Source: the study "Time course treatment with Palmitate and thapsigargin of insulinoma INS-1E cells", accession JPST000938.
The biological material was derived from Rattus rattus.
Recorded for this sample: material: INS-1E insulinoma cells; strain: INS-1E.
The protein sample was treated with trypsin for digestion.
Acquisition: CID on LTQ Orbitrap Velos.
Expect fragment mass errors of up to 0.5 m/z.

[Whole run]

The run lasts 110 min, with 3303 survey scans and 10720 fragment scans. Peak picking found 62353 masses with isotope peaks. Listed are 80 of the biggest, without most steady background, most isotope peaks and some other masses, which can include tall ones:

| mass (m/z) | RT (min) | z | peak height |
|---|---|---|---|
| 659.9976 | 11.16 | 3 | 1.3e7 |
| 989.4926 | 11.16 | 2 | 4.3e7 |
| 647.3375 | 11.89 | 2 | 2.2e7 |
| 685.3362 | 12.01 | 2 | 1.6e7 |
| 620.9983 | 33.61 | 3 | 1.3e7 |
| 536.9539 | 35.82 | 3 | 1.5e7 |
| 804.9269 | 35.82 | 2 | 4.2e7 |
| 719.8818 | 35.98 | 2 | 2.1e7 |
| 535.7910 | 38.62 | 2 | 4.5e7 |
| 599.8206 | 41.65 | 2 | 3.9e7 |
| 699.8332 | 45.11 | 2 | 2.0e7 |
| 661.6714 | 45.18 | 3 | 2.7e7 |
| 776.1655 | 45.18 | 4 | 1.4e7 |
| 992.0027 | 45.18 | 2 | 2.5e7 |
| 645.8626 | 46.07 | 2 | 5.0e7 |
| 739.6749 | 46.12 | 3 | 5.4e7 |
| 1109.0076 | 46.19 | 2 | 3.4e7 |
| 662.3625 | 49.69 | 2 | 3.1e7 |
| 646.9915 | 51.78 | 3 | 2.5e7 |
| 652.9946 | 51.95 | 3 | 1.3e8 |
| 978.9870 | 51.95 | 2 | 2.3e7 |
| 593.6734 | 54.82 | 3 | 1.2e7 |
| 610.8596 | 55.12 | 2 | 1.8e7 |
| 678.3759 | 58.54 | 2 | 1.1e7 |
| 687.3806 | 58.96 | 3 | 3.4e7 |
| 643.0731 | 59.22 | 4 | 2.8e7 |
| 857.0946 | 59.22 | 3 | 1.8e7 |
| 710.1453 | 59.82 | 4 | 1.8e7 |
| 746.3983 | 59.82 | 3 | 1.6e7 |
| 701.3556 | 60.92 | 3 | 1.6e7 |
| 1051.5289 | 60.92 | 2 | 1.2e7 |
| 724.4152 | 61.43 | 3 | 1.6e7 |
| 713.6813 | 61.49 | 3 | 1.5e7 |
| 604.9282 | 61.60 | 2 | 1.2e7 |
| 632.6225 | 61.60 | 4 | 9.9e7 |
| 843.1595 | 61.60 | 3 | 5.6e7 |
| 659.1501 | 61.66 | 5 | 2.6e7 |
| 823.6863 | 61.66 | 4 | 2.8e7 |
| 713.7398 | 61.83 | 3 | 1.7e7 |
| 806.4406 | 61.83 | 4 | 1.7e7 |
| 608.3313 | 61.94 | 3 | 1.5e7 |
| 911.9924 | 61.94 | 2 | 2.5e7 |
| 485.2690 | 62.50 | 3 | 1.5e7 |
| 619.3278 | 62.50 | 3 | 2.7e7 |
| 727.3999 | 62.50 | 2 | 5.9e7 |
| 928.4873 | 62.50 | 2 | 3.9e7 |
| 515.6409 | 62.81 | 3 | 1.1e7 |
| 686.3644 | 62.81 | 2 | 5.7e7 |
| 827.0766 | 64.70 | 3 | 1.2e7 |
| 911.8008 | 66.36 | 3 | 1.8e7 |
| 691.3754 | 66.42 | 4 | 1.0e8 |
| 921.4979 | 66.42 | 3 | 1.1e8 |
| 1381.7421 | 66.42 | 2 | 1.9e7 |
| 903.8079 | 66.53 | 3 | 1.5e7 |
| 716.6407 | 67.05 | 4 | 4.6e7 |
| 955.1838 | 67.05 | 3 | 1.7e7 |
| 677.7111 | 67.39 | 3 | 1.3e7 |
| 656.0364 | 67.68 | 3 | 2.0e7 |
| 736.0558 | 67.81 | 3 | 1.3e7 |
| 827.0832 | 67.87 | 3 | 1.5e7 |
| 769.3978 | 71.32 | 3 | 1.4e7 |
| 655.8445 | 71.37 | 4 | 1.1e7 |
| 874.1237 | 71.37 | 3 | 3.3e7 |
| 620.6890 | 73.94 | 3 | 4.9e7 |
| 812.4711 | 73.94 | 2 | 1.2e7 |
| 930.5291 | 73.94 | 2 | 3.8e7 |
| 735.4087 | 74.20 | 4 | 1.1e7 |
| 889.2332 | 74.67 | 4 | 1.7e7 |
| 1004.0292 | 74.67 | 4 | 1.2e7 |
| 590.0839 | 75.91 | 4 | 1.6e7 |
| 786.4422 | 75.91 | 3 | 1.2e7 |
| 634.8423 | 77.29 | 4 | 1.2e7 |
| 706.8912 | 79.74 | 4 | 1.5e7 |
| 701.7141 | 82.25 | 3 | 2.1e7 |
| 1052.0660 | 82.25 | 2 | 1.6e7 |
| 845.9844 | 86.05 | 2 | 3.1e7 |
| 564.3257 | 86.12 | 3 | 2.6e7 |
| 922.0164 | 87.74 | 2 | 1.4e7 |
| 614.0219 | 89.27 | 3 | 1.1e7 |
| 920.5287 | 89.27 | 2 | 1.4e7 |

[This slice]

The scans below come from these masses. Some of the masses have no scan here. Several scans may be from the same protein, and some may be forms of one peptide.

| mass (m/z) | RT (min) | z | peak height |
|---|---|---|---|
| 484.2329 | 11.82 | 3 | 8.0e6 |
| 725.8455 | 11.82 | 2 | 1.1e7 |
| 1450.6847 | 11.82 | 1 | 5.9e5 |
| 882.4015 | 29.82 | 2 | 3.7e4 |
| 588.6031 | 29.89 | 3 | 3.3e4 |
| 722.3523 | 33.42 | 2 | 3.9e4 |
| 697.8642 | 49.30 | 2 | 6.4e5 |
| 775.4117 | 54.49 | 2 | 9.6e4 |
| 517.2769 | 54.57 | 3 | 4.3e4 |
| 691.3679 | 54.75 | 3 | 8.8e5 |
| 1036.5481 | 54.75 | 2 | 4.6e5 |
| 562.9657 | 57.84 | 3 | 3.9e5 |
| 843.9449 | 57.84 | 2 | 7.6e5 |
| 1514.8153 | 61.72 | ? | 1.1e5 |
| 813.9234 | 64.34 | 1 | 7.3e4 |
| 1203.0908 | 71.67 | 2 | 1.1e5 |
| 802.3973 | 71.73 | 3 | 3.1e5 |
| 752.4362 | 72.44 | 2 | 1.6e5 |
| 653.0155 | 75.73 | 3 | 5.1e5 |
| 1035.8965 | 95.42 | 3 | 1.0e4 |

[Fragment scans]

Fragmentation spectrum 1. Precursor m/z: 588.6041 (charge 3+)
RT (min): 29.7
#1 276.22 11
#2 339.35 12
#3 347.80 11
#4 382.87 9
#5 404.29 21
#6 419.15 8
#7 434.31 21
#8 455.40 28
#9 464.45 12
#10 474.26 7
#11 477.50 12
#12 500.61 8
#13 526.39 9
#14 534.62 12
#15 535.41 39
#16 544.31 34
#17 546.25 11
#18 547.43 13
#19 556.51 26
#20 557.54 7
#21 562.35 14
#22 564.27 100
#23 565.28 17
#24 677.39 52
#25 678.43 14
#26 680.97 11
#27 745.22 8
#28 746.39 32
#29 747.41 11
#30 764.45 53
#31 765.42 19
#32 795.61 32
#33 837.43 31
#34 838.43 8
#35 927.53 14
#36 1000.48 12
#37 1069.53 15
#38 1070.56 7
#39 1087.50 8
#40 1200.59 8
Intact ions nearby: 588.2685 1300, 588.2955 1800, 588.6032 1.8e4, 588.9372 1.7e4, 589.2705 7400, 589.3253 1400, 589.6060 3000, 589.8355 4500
What each peak is:
276.22 → y2 +TR
404.29 → y3 +Q
564.27 → y4 +C[Carbamidomethyl]
339.35 → y5^2+ +L
764.45 → y6 +S
382.87 → y6^2+
927.53 → y7 +Y
464.45 → y7^2+
434.31 → b1 +[iTRAQ8plex]-E
562.35 → b2 +Q
837.43 → b4 +DC[Carbamidomethyl]
1000.48 → b5 +Y
500.61 → b5^2+
1200.59 → b7 +SL
680.97 → b8^2+ +C[Carbamidomethyl]
745.22 → b9^2+ +Q
795.61 → b10^2+ +T
546.25 → y4-H2O
455.40 → y7-H2O^2+
535.41 → b6-H2O^2+ or y8-H2O^2+
544.31 → y8^2+ or b6^2+
677.39 → y5 or b3
1069.53 → b6-H2O or y8-H2O
1087.50 → y8 or b6
565.28 → y4 13C
765.42 → y6 13C
838.43 → b4 13C
Potential peptides: {"[iTRAQ8plex]-EQDC[Carbamidomethyl]YSLC[Carbamidomethyl]QTR": 0.99}
From: Nesprin-2 (Syne2, A0A8I5ZNW6, Rattus norvegicus)

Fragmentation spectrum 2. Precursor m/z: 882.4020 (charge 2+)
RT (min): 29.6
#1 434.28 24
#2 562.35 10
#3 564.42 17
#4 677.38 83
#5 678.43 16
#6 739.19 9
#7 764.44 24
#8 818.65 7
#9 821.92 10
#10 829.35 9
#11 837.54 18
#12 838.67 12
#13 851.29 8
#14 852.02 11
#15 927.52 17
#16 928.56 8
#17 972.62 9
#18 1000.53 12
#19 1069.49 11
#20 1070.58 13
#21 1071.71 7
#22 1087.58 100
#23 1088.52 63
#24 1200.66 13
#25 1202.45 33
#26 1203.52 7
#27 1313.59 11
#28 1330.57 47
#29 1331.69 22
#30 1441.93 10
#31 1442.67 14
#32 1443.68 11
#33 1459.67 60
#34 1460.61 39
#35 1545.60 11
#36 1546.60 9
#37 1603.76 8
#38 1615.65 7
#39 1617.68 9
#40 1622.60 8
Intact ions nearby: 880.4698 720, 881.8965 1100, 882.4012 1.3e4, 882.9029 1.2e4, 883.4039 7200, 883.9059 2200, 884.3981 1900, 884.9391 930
Same neutral mass as scan 1, at another charge and at about the same time. The peaks in common include scan 1's b1, b2, b4, b5, b7, y4, y6 and y7.
What each peak is:
564.42 → y4
764.44 → y6 +SL
927.52 → y7 +Y
1087.58 → y8 +C[Carbamidomethyl]
1202.45 → y9 +D
1330.57 → y10 +Q
434.28 → b1 +[iTRAQ8plex]-E
562.35 → b2 +Q
837.54 → b4 +DC[Carbamidomethyl]
1000.53 → b5 +Y
1200.66 → b7 +SL
1313.59 → y10-NH3
677.38 → y5 or b3
1069.49 → b6-H2O or y8-H2O
1070.58 → b6-NH3 or y8-NH3
838.67 → b4 13C
928.56 → y7 13C
1088.52 → y8 13C
1203.52 → y9 13C
1331.69 → y10 13C
Potential peptides: {"[iTRAQ8plex]-EQDC[Carbamidomethyl]YSLC[Carbamidomethyl]QTR": 0.99}
From: Nesprin-2 (Syne2, A0A8I5ZNW6, Rattus norvegicus)

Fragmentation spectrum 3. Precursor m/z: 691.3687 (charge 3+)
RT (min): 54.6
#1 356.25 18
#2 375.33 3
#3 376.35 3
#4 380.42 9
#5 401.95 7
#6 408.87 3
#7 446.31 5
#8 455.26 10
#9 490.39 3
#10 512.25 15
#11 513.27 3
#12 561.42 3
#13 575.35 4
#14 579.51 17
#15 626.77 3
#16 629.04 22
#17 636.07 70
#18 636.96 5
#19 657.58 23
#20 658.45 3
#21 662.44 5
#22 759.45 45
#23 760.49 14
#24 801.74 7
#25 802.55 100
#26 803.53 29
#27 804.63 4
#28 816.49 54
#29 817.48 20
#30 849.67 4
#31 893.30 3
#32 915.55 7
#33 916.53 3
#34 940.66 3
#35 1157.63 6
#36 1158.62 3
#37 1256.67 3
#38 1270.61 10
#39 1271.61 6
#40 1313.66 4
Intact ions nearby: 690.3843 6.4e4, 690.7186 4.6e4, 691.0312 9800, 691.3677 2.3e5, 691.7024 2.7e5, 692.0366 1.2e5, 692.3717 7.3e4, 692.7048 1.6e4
What each peak is:
375.33 → y3 +SLR
446.31 → y4 +A
575.35 → y5 +E
662.44 → y6 +S
759.45 → y7 +P
380.42 → y7^2+
816.49 → y8 +G
408.87 → y8^2+
915.55 → y9 +V
1270.61 → y12 +PEE
636.07 → y12^2+
376.35 → b1 +[iTRAQ8plex]-A
490.39 → b2 +N
561.42 → b3 +A
802.55 → b5 +QI
1157.63 → b8 +PEE
579.51 → b8^2+
1256.67 → b9 +V
629.04 → b9^2+
1313.66 → b10 +G
657.58 → b10^2+
940.66 → b16-H2O^2+
760.49 → y7 13C
803.53 → b5 13C
817.48 → y8 13C
916.53 → y9 13C
1158.62 → b8 13C
1271.61 → y12 13C
Potential peptides: {"[iTRAQ8plex]-ANAQIPEEVGPSEASLR": 0.99}
From: Vacuolar ATPase assembly protein VMA22 (Ccdc115, F7FFC1, Rattus norvegicus)

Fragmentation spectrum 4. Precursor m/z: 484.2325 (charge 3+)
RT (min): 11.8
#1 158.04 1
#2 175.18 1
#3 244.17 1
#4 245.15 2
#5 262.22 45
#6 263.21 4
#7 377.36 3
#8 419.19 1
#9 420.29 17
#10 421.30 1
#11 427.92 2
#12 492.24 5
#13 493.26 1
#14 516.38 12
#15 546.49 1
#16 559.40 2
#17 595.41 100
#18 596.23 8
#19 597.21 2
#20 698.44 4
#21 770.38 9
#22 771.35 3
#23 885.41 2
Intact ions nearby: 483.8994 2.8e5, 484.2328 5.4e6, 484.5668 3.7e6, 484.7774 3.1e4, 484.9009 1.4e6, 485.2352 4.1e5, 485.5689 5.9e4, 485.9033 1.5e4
What each peak is:
175.18 → y1 +R
262.22 → y2 +S
516.38 → y8^2+
420.29 → b1 +[iTRAQ8plex]-D
698.44 → b3 +YD
427.92 → b4^2+ +R
595.41 → b7^2+ +GYD
245.15 → y2-NH3
421.30 → b1 13C
Potential peptides: {"[iTRAQ8plex]-DYDRGYDSR": 0.99}
From: Eukaryotic translation initiation factor 4B (Eif4b, Q5RKG9, Rattus norvegicus)

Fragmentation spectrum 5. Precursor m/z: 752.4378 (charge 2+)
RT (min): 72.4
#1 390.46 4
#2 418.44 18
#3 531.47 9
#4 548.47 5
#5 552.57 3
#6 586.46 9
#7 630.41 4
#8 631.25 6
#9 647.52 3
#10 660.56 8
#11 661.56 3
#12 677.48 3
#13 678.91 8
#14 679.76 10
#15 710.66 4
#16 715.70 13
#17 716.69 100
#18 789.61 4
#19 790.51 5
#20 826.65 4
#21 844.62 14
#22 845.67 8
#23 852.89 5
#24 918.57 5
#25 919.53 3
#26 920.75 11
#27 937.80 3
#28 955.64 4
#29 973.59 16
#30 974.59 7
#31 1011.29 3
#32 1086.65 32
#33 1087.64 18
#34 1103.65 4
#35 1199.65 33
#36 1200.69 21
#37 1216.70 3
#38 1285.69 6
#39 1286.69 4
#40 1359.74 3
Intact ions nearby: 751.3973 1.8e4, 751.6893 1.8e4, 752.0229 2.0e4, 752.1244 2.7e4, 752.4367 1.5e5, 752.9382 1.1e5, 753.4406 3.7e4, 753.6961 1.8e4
What each peak is:
586.46 → y5
844.62 → y7 +EE
973.59 → y8 +E
1086.65 → y9 +L
418.44 → b1 +[iTRAQ8plex]-L
531.47 → b2 +L
660.56 → b3 +E
789.61 → b4 +E
918.57 → b5 +E
1103.65 → b7 +NA
1216.70 → b8 +L
826.65 → y7-H2O
955.64 → y8-H2O
1199.65 → b8-NH3
390.46 → a1
661.56 → b3 13C
845.67 → y7 13C
919.53 → b5 13C
974.59 → y8 13C
1087.64 → y9 13C
1200.69 → b8-NH3 13C
Potential peptides: {"[iTRAQ8plex]-LLEEENALLR": 0.99}
From: Zinc finger CCCH type containing 10 (Zc3h10, A0A8I5ZUG4, Rattus norvegicus)

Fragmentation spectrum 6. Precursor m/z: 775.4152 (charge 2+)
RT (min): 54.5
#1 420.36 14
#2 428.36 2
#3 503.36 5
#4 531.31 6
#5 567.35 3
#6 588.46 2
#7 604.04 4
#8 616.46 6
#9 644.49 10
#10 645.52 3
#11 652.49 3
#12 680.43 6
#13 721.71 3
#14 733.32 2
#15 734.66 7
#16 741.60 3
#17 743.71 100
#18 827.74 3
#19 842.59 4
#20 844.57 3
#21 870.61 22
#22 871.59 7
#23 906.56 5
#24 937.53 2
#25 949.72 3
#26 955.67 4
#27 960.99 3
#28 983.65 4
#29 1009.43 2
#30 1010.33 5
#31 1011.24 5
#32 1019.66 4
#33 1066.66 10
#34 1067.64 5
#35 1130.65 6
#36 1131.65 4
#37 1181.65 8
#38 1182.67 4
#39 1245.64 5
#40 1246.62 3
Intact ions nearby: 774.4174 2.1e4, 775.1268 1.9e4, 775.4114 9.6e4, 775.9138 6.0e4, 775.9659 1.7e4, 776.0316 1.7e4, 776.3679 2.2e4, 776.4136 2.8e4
What each peak is:
531.31 → y5
644.49 → y6 +L
870.61 → y8 +PE
983.65 → y9 +L
1130.65 → y10 +M[Oxidation]
420.36 → b1 +[iTRAQ8plex]-D
567.35 → b2 +M[Oxidation]
680.43 → b3 +L
906.56 → b5 +PE
1019.66 → b6 +L
652.49 → a3
645.52 → y6 13C
871.59 → y8 13C
1131.65 → y10 13C
Potential peptides: {"[iTRAQ8plex]-DM[Oxidation]LPELPSATR": 0.99}
From: Glutamyl-tRNA(Gln) amidotransferase subunit B, mitochondrial (Gatb, A6J5Y1, Rattus norvegicus)

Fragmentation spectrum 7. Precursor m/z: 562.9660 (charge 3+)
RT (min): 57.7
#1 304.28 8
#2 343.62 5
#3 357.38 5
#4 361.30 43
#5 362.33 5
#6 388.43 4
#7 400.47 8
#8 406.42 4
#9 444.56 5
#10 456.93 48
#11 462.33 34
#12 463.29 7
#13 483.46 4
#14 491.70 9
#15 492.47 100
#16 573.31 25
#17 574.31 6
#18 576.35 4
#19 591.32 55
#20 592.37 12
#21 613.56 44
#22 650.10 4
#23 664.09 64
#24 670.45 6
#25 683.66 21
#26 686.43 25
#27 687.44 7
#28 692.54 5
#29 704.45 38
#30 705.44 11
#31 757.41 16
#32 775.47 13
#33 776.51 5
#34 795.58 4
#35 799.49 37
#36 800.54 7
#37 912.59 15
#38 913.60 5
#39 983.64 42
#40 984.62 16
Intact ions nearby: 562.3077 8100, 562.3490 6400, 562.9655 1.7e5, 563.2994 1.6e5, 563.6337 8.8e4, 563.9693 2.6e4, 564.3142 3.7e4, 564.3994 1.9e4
What each peak is:
304.28 → y2 +ER
361.30 → y3 +G
462.33 → y4 +T
591.32 → y5 +E
704.45 → y6 +L
775.47 → y7 +A
388.43 → y7^2+
406.42 → b1 +[iTRAQ8plex]-T
670.45 → b3 +TY
799.49 → b4 +E
912.59 → b5 +L
456.93 → b5^2+
983.64 → b6 +A
492.47 → b6^2+
613.56 → b8^2+ +LE
664.09 → b9^2+ +T
692.54 → b10^2+ +G
573.31 → y5-H2O
686.43 → y6-H2O
483.46 → b6-H2O^2+
683.66 → b10-H2O^2+
362.33 → y3 13C
463.29 → y4 13C
592.37 → y5 13C
705.44 → y6 13C
776.51 → y7 13C
800.54 → b4 13C
913.60 → b5 13C
984.62 → b6 13C
Potential peptides: {"[iTRAQ8plex]-TTYELALETGER": 0.99}
From: Nesprin-2 (Syne2, A0A8I5ZNW6, Rattus norvegicus)

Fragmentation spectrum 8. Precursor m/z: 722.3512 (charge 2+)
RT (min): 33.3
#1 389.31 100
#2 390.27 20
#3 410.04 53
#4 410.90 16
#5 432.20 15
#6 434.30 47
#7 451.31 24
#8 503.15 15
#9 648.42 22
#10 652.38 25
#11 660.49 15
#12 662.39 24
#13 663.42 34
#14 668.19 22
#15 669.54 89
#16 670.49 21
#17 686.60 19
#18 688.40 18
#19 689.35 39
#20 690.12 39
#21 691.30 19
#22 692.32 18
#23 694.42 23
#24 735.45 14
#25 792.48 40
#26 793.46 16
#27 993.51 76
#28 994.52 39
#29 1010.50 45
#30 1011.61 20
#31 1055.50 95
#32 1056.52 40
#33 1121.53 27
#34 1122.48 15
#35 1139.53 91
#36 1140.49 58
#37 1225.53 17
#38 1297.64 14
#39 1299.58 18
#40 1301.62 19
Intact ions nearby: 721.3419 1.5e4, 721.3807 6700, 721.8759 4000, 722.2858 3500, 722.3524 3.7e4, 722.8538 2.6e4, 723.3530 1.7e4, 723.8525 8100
What each peak is:
389.31 → y3 +TLR
648.42 → y6 +GSD
735.45 → y7 +S
792.48 → y8 +G
1010.50 → y9 +W[Dioxidation]
434.30 → b1 +[iTRAQ8plex]-E
652.38 → b2 +W[Dioxidation]
1055.50 → b7
993.51 → y9-NH3
390.27 → y3 13C
793.46 → y8 13C
994.52 → y9-NH3 13C
1011.61 → y9 13C
1056.52 → b7 13C
Potential peptides: {"[iTRAQ8plex]-EW[Dioxidation]GSGSDTLR": 0.90}
From: Sarcoplasmic/endoplasmic reticulum calcium ATPase 2 (Atp2a2, P11507, Rattus norvegicus)

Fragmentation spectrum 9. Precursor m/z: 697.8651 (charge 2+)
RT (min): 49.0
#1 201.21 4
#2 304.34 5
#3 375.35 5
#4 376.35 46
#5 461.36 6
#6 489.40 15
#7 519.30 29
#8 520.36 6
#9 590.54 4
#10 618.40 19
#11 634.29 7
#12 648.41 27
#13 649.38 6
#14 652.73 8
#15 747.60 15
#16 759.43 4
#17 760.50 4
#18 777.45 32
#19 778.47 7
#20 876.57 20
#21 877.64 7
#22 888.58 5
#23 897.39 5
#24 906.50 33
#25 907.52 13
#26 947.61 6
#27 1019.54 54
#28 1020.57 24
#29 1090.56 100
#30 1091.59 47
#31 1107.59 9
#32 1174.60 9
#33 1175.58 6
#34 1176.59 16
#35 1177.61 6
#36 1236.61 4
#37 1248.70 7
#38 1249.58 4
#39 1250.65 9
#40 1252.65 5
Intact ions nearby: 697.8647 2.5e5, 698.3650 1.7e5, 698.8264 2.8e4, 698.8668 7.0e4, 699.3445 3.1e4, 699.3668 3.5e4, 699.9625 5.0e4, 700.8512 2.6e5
What each peak is:
519.30 → y4
648.41 → y5 +E
777.45 → y6 +E
906.50 → y7 +E
1019.54 → y8 +L
376.35 → b1 +[iTRAQ8plex]-A
489.40 → b2 +L
618.40 → b3 +E
747.60 → b4 +E
876.57 → b5 +E
947.61 → b6 +A
1107.59 → b7 +C[Carbamidomethyl]
759.43 → y6-H2O
888.58 → y7-H2O
461.36 → a2
590.54 → a3
520.36 → y4 13C
649.38 → y5 13C
778.47 → y6 13C
877.64 → b5 13C
907.52 → y7 13C
1020.57 → y8 13C
Potential peptides: {"[iTRAQ8plex]-ALEEEAC[Carbamidomethyl]LR": 0.99}
From: Nesprin-2 (Syne2, A0A8I5ZNW6, Rattus norvegicus)

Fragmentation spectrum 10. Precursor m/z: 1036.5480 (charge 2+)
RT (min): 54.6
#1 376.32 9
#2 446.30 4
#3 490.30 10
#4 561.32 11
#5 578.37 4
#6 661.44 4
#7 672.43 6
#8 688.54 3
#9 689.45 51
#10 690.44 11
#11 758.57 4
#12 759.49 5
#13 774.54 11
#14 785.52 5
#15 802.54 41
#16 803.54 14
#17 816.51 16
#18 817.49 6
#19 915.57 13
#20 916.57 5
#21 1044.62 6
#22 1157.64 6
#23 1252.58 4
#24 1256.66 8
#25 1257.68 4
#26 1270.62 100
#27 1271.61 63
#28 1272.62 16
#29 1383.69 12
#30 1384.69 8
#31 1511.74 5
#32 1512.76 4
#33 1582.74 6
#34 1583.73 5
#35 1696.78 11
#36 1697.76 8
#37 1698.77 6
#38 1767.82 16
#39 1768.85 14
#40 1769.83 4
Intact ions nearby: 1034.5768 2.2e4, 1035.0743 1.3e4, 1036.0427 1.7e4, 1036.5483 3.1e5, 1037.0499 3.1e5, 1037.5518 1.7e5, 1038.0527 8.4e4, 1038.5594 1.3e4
Same neutral mass as scan 3, in a different charge state and at about the same time. Recurring here: scan 3's b5, b8, b9, y4, y7, y8, y9 and y12.
What each peak is:
446.30 → y4
759.49 → y7 +PSE
816.51 → y8 +G
915.57 → y9 +V
1044.62 → y10 +E
1270.62 → y12 +PE
1383.69 → y13 +I
1511.74 → y14 +Q
1582.74 → y15 +A
1696.78 → y16 +N
376.32 → b1 +[iTRAQ8plex]-A
490.30 → b2 +N
561.32 → b3 +A
689.45 → b4 +Q
802.54 → b5 +I
1157.64 → b8 +PEE
1256.66 → b9 +V
578.37 → y11-H2O^2+
1252.58 → y12-H2O
672.43 → b4-NH3
785.52 → b5-NH3
1767.82 → b15-NH3
661.44 → a4
774.54 → a5
690.44 → b4 13C
803.54 → b5 13C
817.49 → y8 13C
916.57 → y9 13C
1257.68 → b9 13C
1271.61 → y12 13C
1384.69 → y13 13C
1512.76 → y14 13C
1583.73 → y15 13C
1768.85 → b15-NH3 13C
Potential peptides: {"[iTRAQ8plex]-ANAQIPEEVGPSEASLR": 0.99}
From: Vacuolar ATPase assembly protein VMA22 (Ccdc115, F7FFC1, Rattus norvegicus)

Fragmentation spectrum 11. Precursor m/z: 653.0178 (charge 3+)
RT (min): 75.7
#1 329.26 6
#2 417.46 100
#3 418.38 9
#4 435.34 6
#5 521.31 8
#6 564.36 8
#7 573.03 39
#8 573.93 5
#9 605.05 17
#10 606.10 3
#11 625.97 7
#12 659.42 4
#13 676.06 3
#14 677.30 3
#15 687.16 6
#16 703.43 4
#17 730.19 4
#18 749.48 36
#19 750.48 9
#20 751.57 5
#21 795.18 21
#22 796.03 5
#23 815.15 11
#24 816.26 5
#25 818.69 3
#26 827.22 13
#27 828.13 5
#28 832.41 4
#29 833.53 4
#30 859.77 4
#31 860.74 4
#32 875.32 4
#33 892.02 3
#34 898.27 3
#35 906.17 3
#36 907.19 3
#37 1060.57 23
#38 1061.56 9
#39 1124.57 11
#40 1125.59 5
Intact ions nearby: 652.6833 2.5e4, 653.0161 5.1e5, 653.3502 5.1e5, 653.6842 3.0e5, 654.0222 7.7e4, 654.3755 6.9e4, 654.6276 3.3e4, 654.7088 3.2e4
What each peak is:
435.34 → y3 +IFR
564.36 → y4 +E
833.53 → y6 +IR
417.46 → y6^2+
605.05 → y9^2+ +M[Oxidation]LD
521.31 → b2 +[iTRAQ8plex]-SE
749.48 → b4 +LD
1124.57 → b7 +M[Oxidation]LD
818.69 → b11^2+
892.02 → b12^2+ +F
703.43 → y5-NH3
750.48 → b4 13C
1125.59 → b7 13C
Potential peptides: {"[iTRAQ8plex]-SELDM[Oxidation]LDIREIFR": 0.99}
From: Annexin A6 (Anxa6, P48037, Rattus norvegicus)

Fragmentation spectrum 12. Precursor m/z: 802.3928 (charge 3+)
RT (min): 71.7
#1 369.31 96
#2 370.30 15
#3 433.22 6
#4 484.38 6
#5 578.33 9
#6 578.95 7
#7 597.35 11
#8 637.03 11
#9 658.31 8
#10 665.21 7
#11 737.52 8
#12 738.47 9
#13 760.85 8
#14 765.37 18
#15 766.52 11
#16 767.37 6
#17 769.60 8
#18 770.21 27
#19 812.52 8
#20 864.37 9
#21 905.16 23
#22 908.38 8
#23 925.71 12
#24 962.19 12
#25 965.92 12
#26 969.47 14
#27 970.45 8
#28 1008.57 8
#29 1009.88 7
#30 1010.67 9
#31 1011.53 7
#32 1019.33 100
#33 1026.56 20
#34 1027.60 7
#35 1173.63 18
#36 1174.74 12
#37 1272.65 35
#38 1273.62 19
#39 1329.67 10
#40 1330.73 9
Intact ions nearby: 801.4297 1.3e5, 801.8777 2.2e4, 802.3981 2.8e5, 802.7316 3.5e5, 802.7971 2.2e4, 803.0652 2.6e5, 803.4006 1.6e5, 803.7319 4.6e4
What each peak is:
369.31 → y3 +PPR
484.38 → y4 +D
969.47 → y17^2+
812.52 → b4
1026.56 → b6 +LT
1173.63 → b7 +F
1272.65 → b8 +V
637.03 → b8^2+
1329.67 → b9 +G
1019.33 → b15^2+
1008.57 → b6-H2O
1009.88 → b15-H2O^2+
597.35 → y5 or b2
905.16 → y16^2+ or b13^2+
370.30 → y3 13C
1027.60 → b6 13C
1174.74 → b7 13C
1273.62 → b8 13C
1330.73 → b9 13C
Potential peptides: {"[iTRAQ8plex]-YETNLTFVGC[Carbamidomethyl]VGM[Dioxidation]LDPPR": 0.85}
From: Sarcoplasmic/endoplasmic reticulum calcium ATPase 2 (Atp2a2, P11507, Rattus norvegicus)

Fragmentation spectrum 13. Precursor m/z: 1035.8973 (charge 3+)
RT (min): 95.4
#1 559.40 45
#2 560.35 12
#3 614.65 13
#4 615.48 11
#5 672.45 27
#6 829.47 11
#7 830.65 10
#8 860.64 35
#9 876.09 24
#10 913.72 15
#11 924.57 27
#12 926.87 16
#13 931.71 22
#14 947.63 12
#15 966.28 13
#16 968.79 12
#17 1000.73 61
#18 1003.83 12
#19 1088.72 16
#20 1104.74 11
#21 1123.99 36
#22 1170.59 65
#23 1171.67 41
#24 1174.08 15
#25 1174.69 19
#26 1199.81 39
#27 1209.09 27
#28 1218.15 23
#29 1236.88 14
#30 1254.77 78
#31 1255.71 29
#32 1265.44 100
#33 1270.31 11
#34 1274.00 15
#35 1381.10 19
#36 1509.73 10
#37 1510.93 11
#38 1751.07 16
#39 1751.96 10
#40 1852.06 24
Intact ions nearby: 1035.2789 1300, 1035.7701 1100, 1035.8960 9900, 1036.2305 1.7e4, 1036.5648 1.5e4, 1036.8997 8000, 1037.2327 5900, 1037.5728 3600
What each peak is:
559.40 → y5
672.45 → y6 +L
860.64 → y8 +TS
931.71 → y9 +A
1254.77 → y12 +PLL
968.79 → y18^2+
924.57 → b5
1170.59 → b7 +VF
1509.73 → b10 +PLE
1751.07 → b12 +QL
876.09 → b12^2+
1852.06 → b13 +T
926.87 → b13^2+
1123.99 → b17^2+
1174.08 → b18^2+ +T
913.72 → y9-H2O
1236.88 → y12-H2O
966.28 → b14-H2O^2+
1265.44 → b20-H2O^2+
560.35 → y5 13C
1171.67 → b7 13C
1255.71 → y12 13C
1510.93 → b10 13C
1751.96 → b12 13C
Potential peptides: {"[iTRAQ8plex]-W[Dioxidation]DSAQVFPLEQLTPLLATSLPLSSR": 0.35}
From: RBR-type E3 ubiquitin transferase (Rnf31, E9PU29, Rattus norvegicus), if the peptide is right

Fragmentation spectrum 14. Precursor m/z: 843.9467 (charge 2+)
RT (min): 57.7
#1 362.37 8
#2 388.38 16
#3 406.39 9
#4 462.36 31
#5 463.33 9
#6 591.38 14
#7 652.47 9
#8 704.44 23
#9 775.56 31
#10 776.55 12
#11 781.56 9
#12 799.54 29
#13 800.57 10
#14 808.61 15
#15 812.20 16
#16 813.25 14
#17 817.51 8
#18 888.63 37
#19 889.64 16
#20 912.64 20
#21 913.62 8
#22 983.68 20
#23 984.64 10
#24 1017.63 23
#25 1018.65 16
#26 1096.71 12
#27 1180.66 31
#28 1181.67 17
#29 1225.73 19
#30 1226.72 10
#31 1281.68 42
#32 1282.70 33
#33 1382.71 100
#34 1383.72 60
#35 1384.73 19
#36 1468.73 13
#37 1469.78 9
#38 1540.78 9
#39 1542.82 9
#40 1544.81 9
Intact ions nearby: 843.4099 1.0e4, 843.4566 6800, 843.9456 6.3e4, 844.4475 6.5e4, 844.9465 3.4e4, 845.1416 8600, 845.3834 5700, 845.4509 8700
Same neutral mass as scan 7, at another charge and at about the same time. Shared peaks include scan 7's b4, b5, b6, y4, y5, y6, y7 and y7^2+.
What each peak is:
462.36 → y4
591.38 → y5 +E
704.44 → y6 +L
775.56 → y7 +A
388.38 → y7^2+
888.63 → y8 +L
1017.63 → y9 +E
1180.66 → y10 +Y
1281.68 → y11 +T
406.39 → b1 +[iTRAQ8plex]-T
799.54 → b4 +TYE
912.64 → b5 +L
983.68 → b6 +A
1096.71 → b7 +L
1225.73 → b8 +E
652.47 → b3-H2O
781.56 → b4-H2O
463.33 → y4 13C
776.55 → y7 13C
800.57 → b4 13C
889.64 → y8 13C
913.62 → b5 13C
984.64 → b6 13C
1018.65 → y9 13C
1181.67 → y10 13C
1226.72 → b8 13C
1282.70 → y11 13C
Potential peptides: {"[iTRAQ8plex]-TTYELALETGER": 0.99}
From: Nesprin-2 (Syne2, A0A8I5ZNW6, Rattus norvegicus)

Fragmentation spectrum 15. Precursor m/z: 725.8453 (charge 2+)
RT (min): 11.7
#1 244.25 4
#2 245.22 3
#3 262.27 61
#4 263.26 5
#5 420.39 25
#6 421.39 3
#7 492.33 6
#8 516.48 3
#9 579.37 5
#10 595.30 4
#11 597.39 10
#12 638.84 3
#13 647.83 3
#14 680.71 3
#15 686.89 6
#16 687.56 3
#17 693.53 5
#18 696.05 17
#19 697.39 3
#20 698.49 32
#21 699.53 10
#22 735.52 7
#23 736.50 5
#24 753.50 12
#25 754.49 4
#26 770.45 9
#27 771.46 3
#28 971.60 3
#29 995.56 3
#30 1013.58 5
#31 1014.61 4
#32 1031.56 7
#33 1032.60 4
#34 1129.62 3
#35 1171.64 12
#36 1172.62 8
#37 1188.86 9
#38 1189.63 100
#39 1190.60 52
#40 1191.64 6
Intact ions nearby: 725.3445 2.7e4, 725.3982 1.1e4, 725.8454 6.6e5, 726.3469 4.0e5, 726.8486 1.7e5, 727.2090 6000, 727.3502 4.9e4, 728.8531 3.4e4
Same neutral mass as scan 4, at another charge and at about the same time. The peaks in common include scan 4's b1, b3, y2 and y8^2+.
What each peak is:
262.27 → y2 +SR
597.39 → y5 +GYD
753.50 → y6 +R
1031.56 → y8 +YD
516.48 → y8^2+
420.39 → b1 +[iTRAQ8plex]-D
698.49 → b3 +YD
1189.63 → b7
244.25 → y2-H2O
579.37 → y5-H2O
735.52 → y6-H2O
1013.58 → y8-H2O
1171.64 → b7-H2O
421.39 → b1 13C
699.53 → b3 13C
754.49 → y6 13C
1032.60 → y8 13C
1190.60 → b7 13C
Potential peptides: {"[iTRAQ8plex]-DYDRGYDSR": 0.99}
From: Eukaryotic translation initiation factor 4B (Eif4b, Q5RKG9, Rattus norvegicus)

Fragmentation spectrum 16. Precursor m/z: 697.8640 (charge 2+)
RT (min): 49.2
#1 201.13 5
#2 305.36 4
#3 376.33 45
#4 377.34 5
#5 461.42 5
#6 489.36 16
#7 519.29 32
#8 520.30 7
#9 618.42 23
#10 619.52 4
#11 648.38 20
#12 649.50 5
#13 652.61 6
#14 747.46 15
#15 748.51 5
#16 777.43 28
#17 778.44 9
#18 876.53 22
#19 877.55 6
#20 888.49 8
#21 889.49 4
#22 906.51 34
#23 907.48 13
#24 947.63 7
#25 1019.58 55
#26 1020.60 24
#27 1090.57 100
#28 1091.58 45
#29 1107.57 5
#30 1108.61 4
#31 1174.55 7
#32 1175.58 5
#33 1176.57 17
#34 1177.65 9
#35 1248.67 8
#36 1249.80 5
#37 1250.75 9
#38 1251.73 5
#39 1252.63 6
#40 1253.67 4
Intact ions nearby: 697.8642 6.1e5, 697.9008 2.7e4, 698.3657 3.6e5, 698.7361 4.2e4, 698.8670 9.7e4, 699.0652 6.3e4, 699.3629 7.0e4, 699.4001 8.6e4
The same precursor as scan 9 and at about the same time. The peaks in common include scan 9's b5, b6, b7, y4, y5, y6, y7 and y8.
What each peak is:
519.29 → y4
648.38 → y5 +E
777.43 → y6 +E
906.51 → y7 +E
1019.58 → y8 +L
376.33 → b1 +[iTRAQ8plex]-A
489.36 → b2 +L
618.42 → b3 +E
747.46 → b4 +E
876.53 → b5 +E
947.63 → b6 +A
1107.57 → b7 +C[Carbamidomethyl]
888.49 → y7-H2O
461.42 → a2
377.34 → b1 13C
520.30 → y4 13C
619.52 → b3 13C
649.50 → y5 13C
748.51 → b4 13C
778.44 → y6 13C
877.55 → b5 13C
907.48 → y7 13C
1020.60 → y8 13C
1108.61 → b7 13C
Potential peptides: {"[iTRAQ8plex]-ALEEEAC[Carbamidomethyl]LR": 0.99}
From: Nesprin-2 (Syne2, A0A8I5ZNW6, Rattus norvegicus)

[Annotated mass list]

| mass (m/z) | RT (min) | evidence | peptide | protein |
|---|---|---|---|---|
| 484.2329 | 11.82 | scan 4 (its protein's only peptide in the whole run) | [iTRAQ8plex]-DYDRGYDSR | Eif4b (rests on one peptide) |
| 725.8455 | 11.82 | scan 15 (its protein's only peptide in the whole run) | [iTRAQ8plex]-DYDRGYDSR | Eif4b (rests on one peptide) |
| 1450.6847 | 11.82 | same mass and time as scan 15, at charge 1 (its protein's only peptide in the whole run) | [iTRAQ8plex]-DYDRGYDSR | Eif4b (rests on one peptide) |
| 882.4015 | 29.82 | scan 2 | [iTRAQ8plex]-EQDC[Carbamidomethyl]YSLC[Carbamidomethyl]QTR | Syne2 |
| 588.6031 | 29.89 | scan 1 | [iTRAQ8plex]-EQDC[Carbamidomethyl]YSLC[Carbamidomethyl]QTR | Syne2 |
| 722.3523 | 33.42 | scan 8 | [iTRAQ8plex]-EW[Dioxidation]GSGSDTLR | Atp2a2 |
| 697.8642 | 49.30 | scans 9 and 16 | [iTRAQ8plex]-ALEEEAC[Carbamidomethyl]LR | Syne2 |
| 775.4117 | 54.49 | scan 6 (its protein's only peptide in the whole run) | [iTRAQ8plex]-DM[Oxidation]LPELPSATR | Gatb (rests on one peptide) |
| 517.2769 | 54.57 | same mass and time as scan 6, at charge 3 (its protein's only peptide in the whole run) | [iTRAQ8plex]-DM[Oxidation]LPELPSATR | Gatb (rests on one peptide) |
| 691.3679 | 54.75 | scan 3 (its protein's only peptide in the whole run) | [iTRAQ8plex]-ANAQIPEEVGPSEASLR | Ccdc115 (rests on one peptide) |
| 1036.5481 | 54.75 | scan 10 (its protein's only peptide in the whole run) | [iTRAQ8plex]-ANAQIPEEVGPSEASLR | Ccdc115 (rests on one peptide) |
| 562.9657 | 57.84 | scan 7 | [iTRAQ8plex]-TTYELALETGER | Syne2 |
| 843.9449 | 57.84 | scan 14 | [iTRAQ8plex]-TTYELALETGER | Syne2 |
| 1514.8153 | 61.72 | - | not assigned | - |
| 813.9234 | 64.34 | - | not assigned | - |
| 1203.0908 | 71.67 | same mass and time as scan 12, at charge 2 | [iTRAQ8plex]-YETNLTFVGC[Carbamidomethyl]VGM[Dioxidation]LDPPR | Atp2a2 |
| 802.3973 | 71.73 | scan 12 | [iTRAQ8plex]-YETNLTFVGC[Carbamidomethyl]VGM[Dioxidation]LDPPR | Atp2a2 |
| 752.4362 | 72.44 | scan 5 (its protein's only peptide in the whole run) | [iTRAQ8plex]-LLEEENALLR | Zc3h10 (rests on one peptide) |
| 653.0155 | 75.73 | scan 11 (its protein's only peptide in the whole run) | [iTRAQ8plex]-SELDM[Oxidation]LDIREIFR | Anxa6 (rests on one peptide) |
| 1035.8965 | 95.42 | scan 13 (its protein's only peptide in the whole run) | [iTRAQ8plex]-W[Dioxidation]DSAQVFPLEQLTPLLATSLPLSSR (only a guess) | Rnf31, if the peptide is right (rests on one peptide) |

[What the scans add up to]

- Scans 1, 2, 7, 9, 14 and 16: 3 peptides of Nesprin-2 (Syne2, A0A8I5ZNW6, Rattus norvegicus). These scans cover residues 4819-4827, 5726-5736 and 5754-5765 of its 6900 residues.
- Scans 8 and 12: 2 peptides of Sarcoplasmic/endoplasmic reticulum calcium ATPase 2 (Atp2a2, P11507, Rattus norvegicus). These scans cover residues 550-559 and 586-603 of its 1043 residues.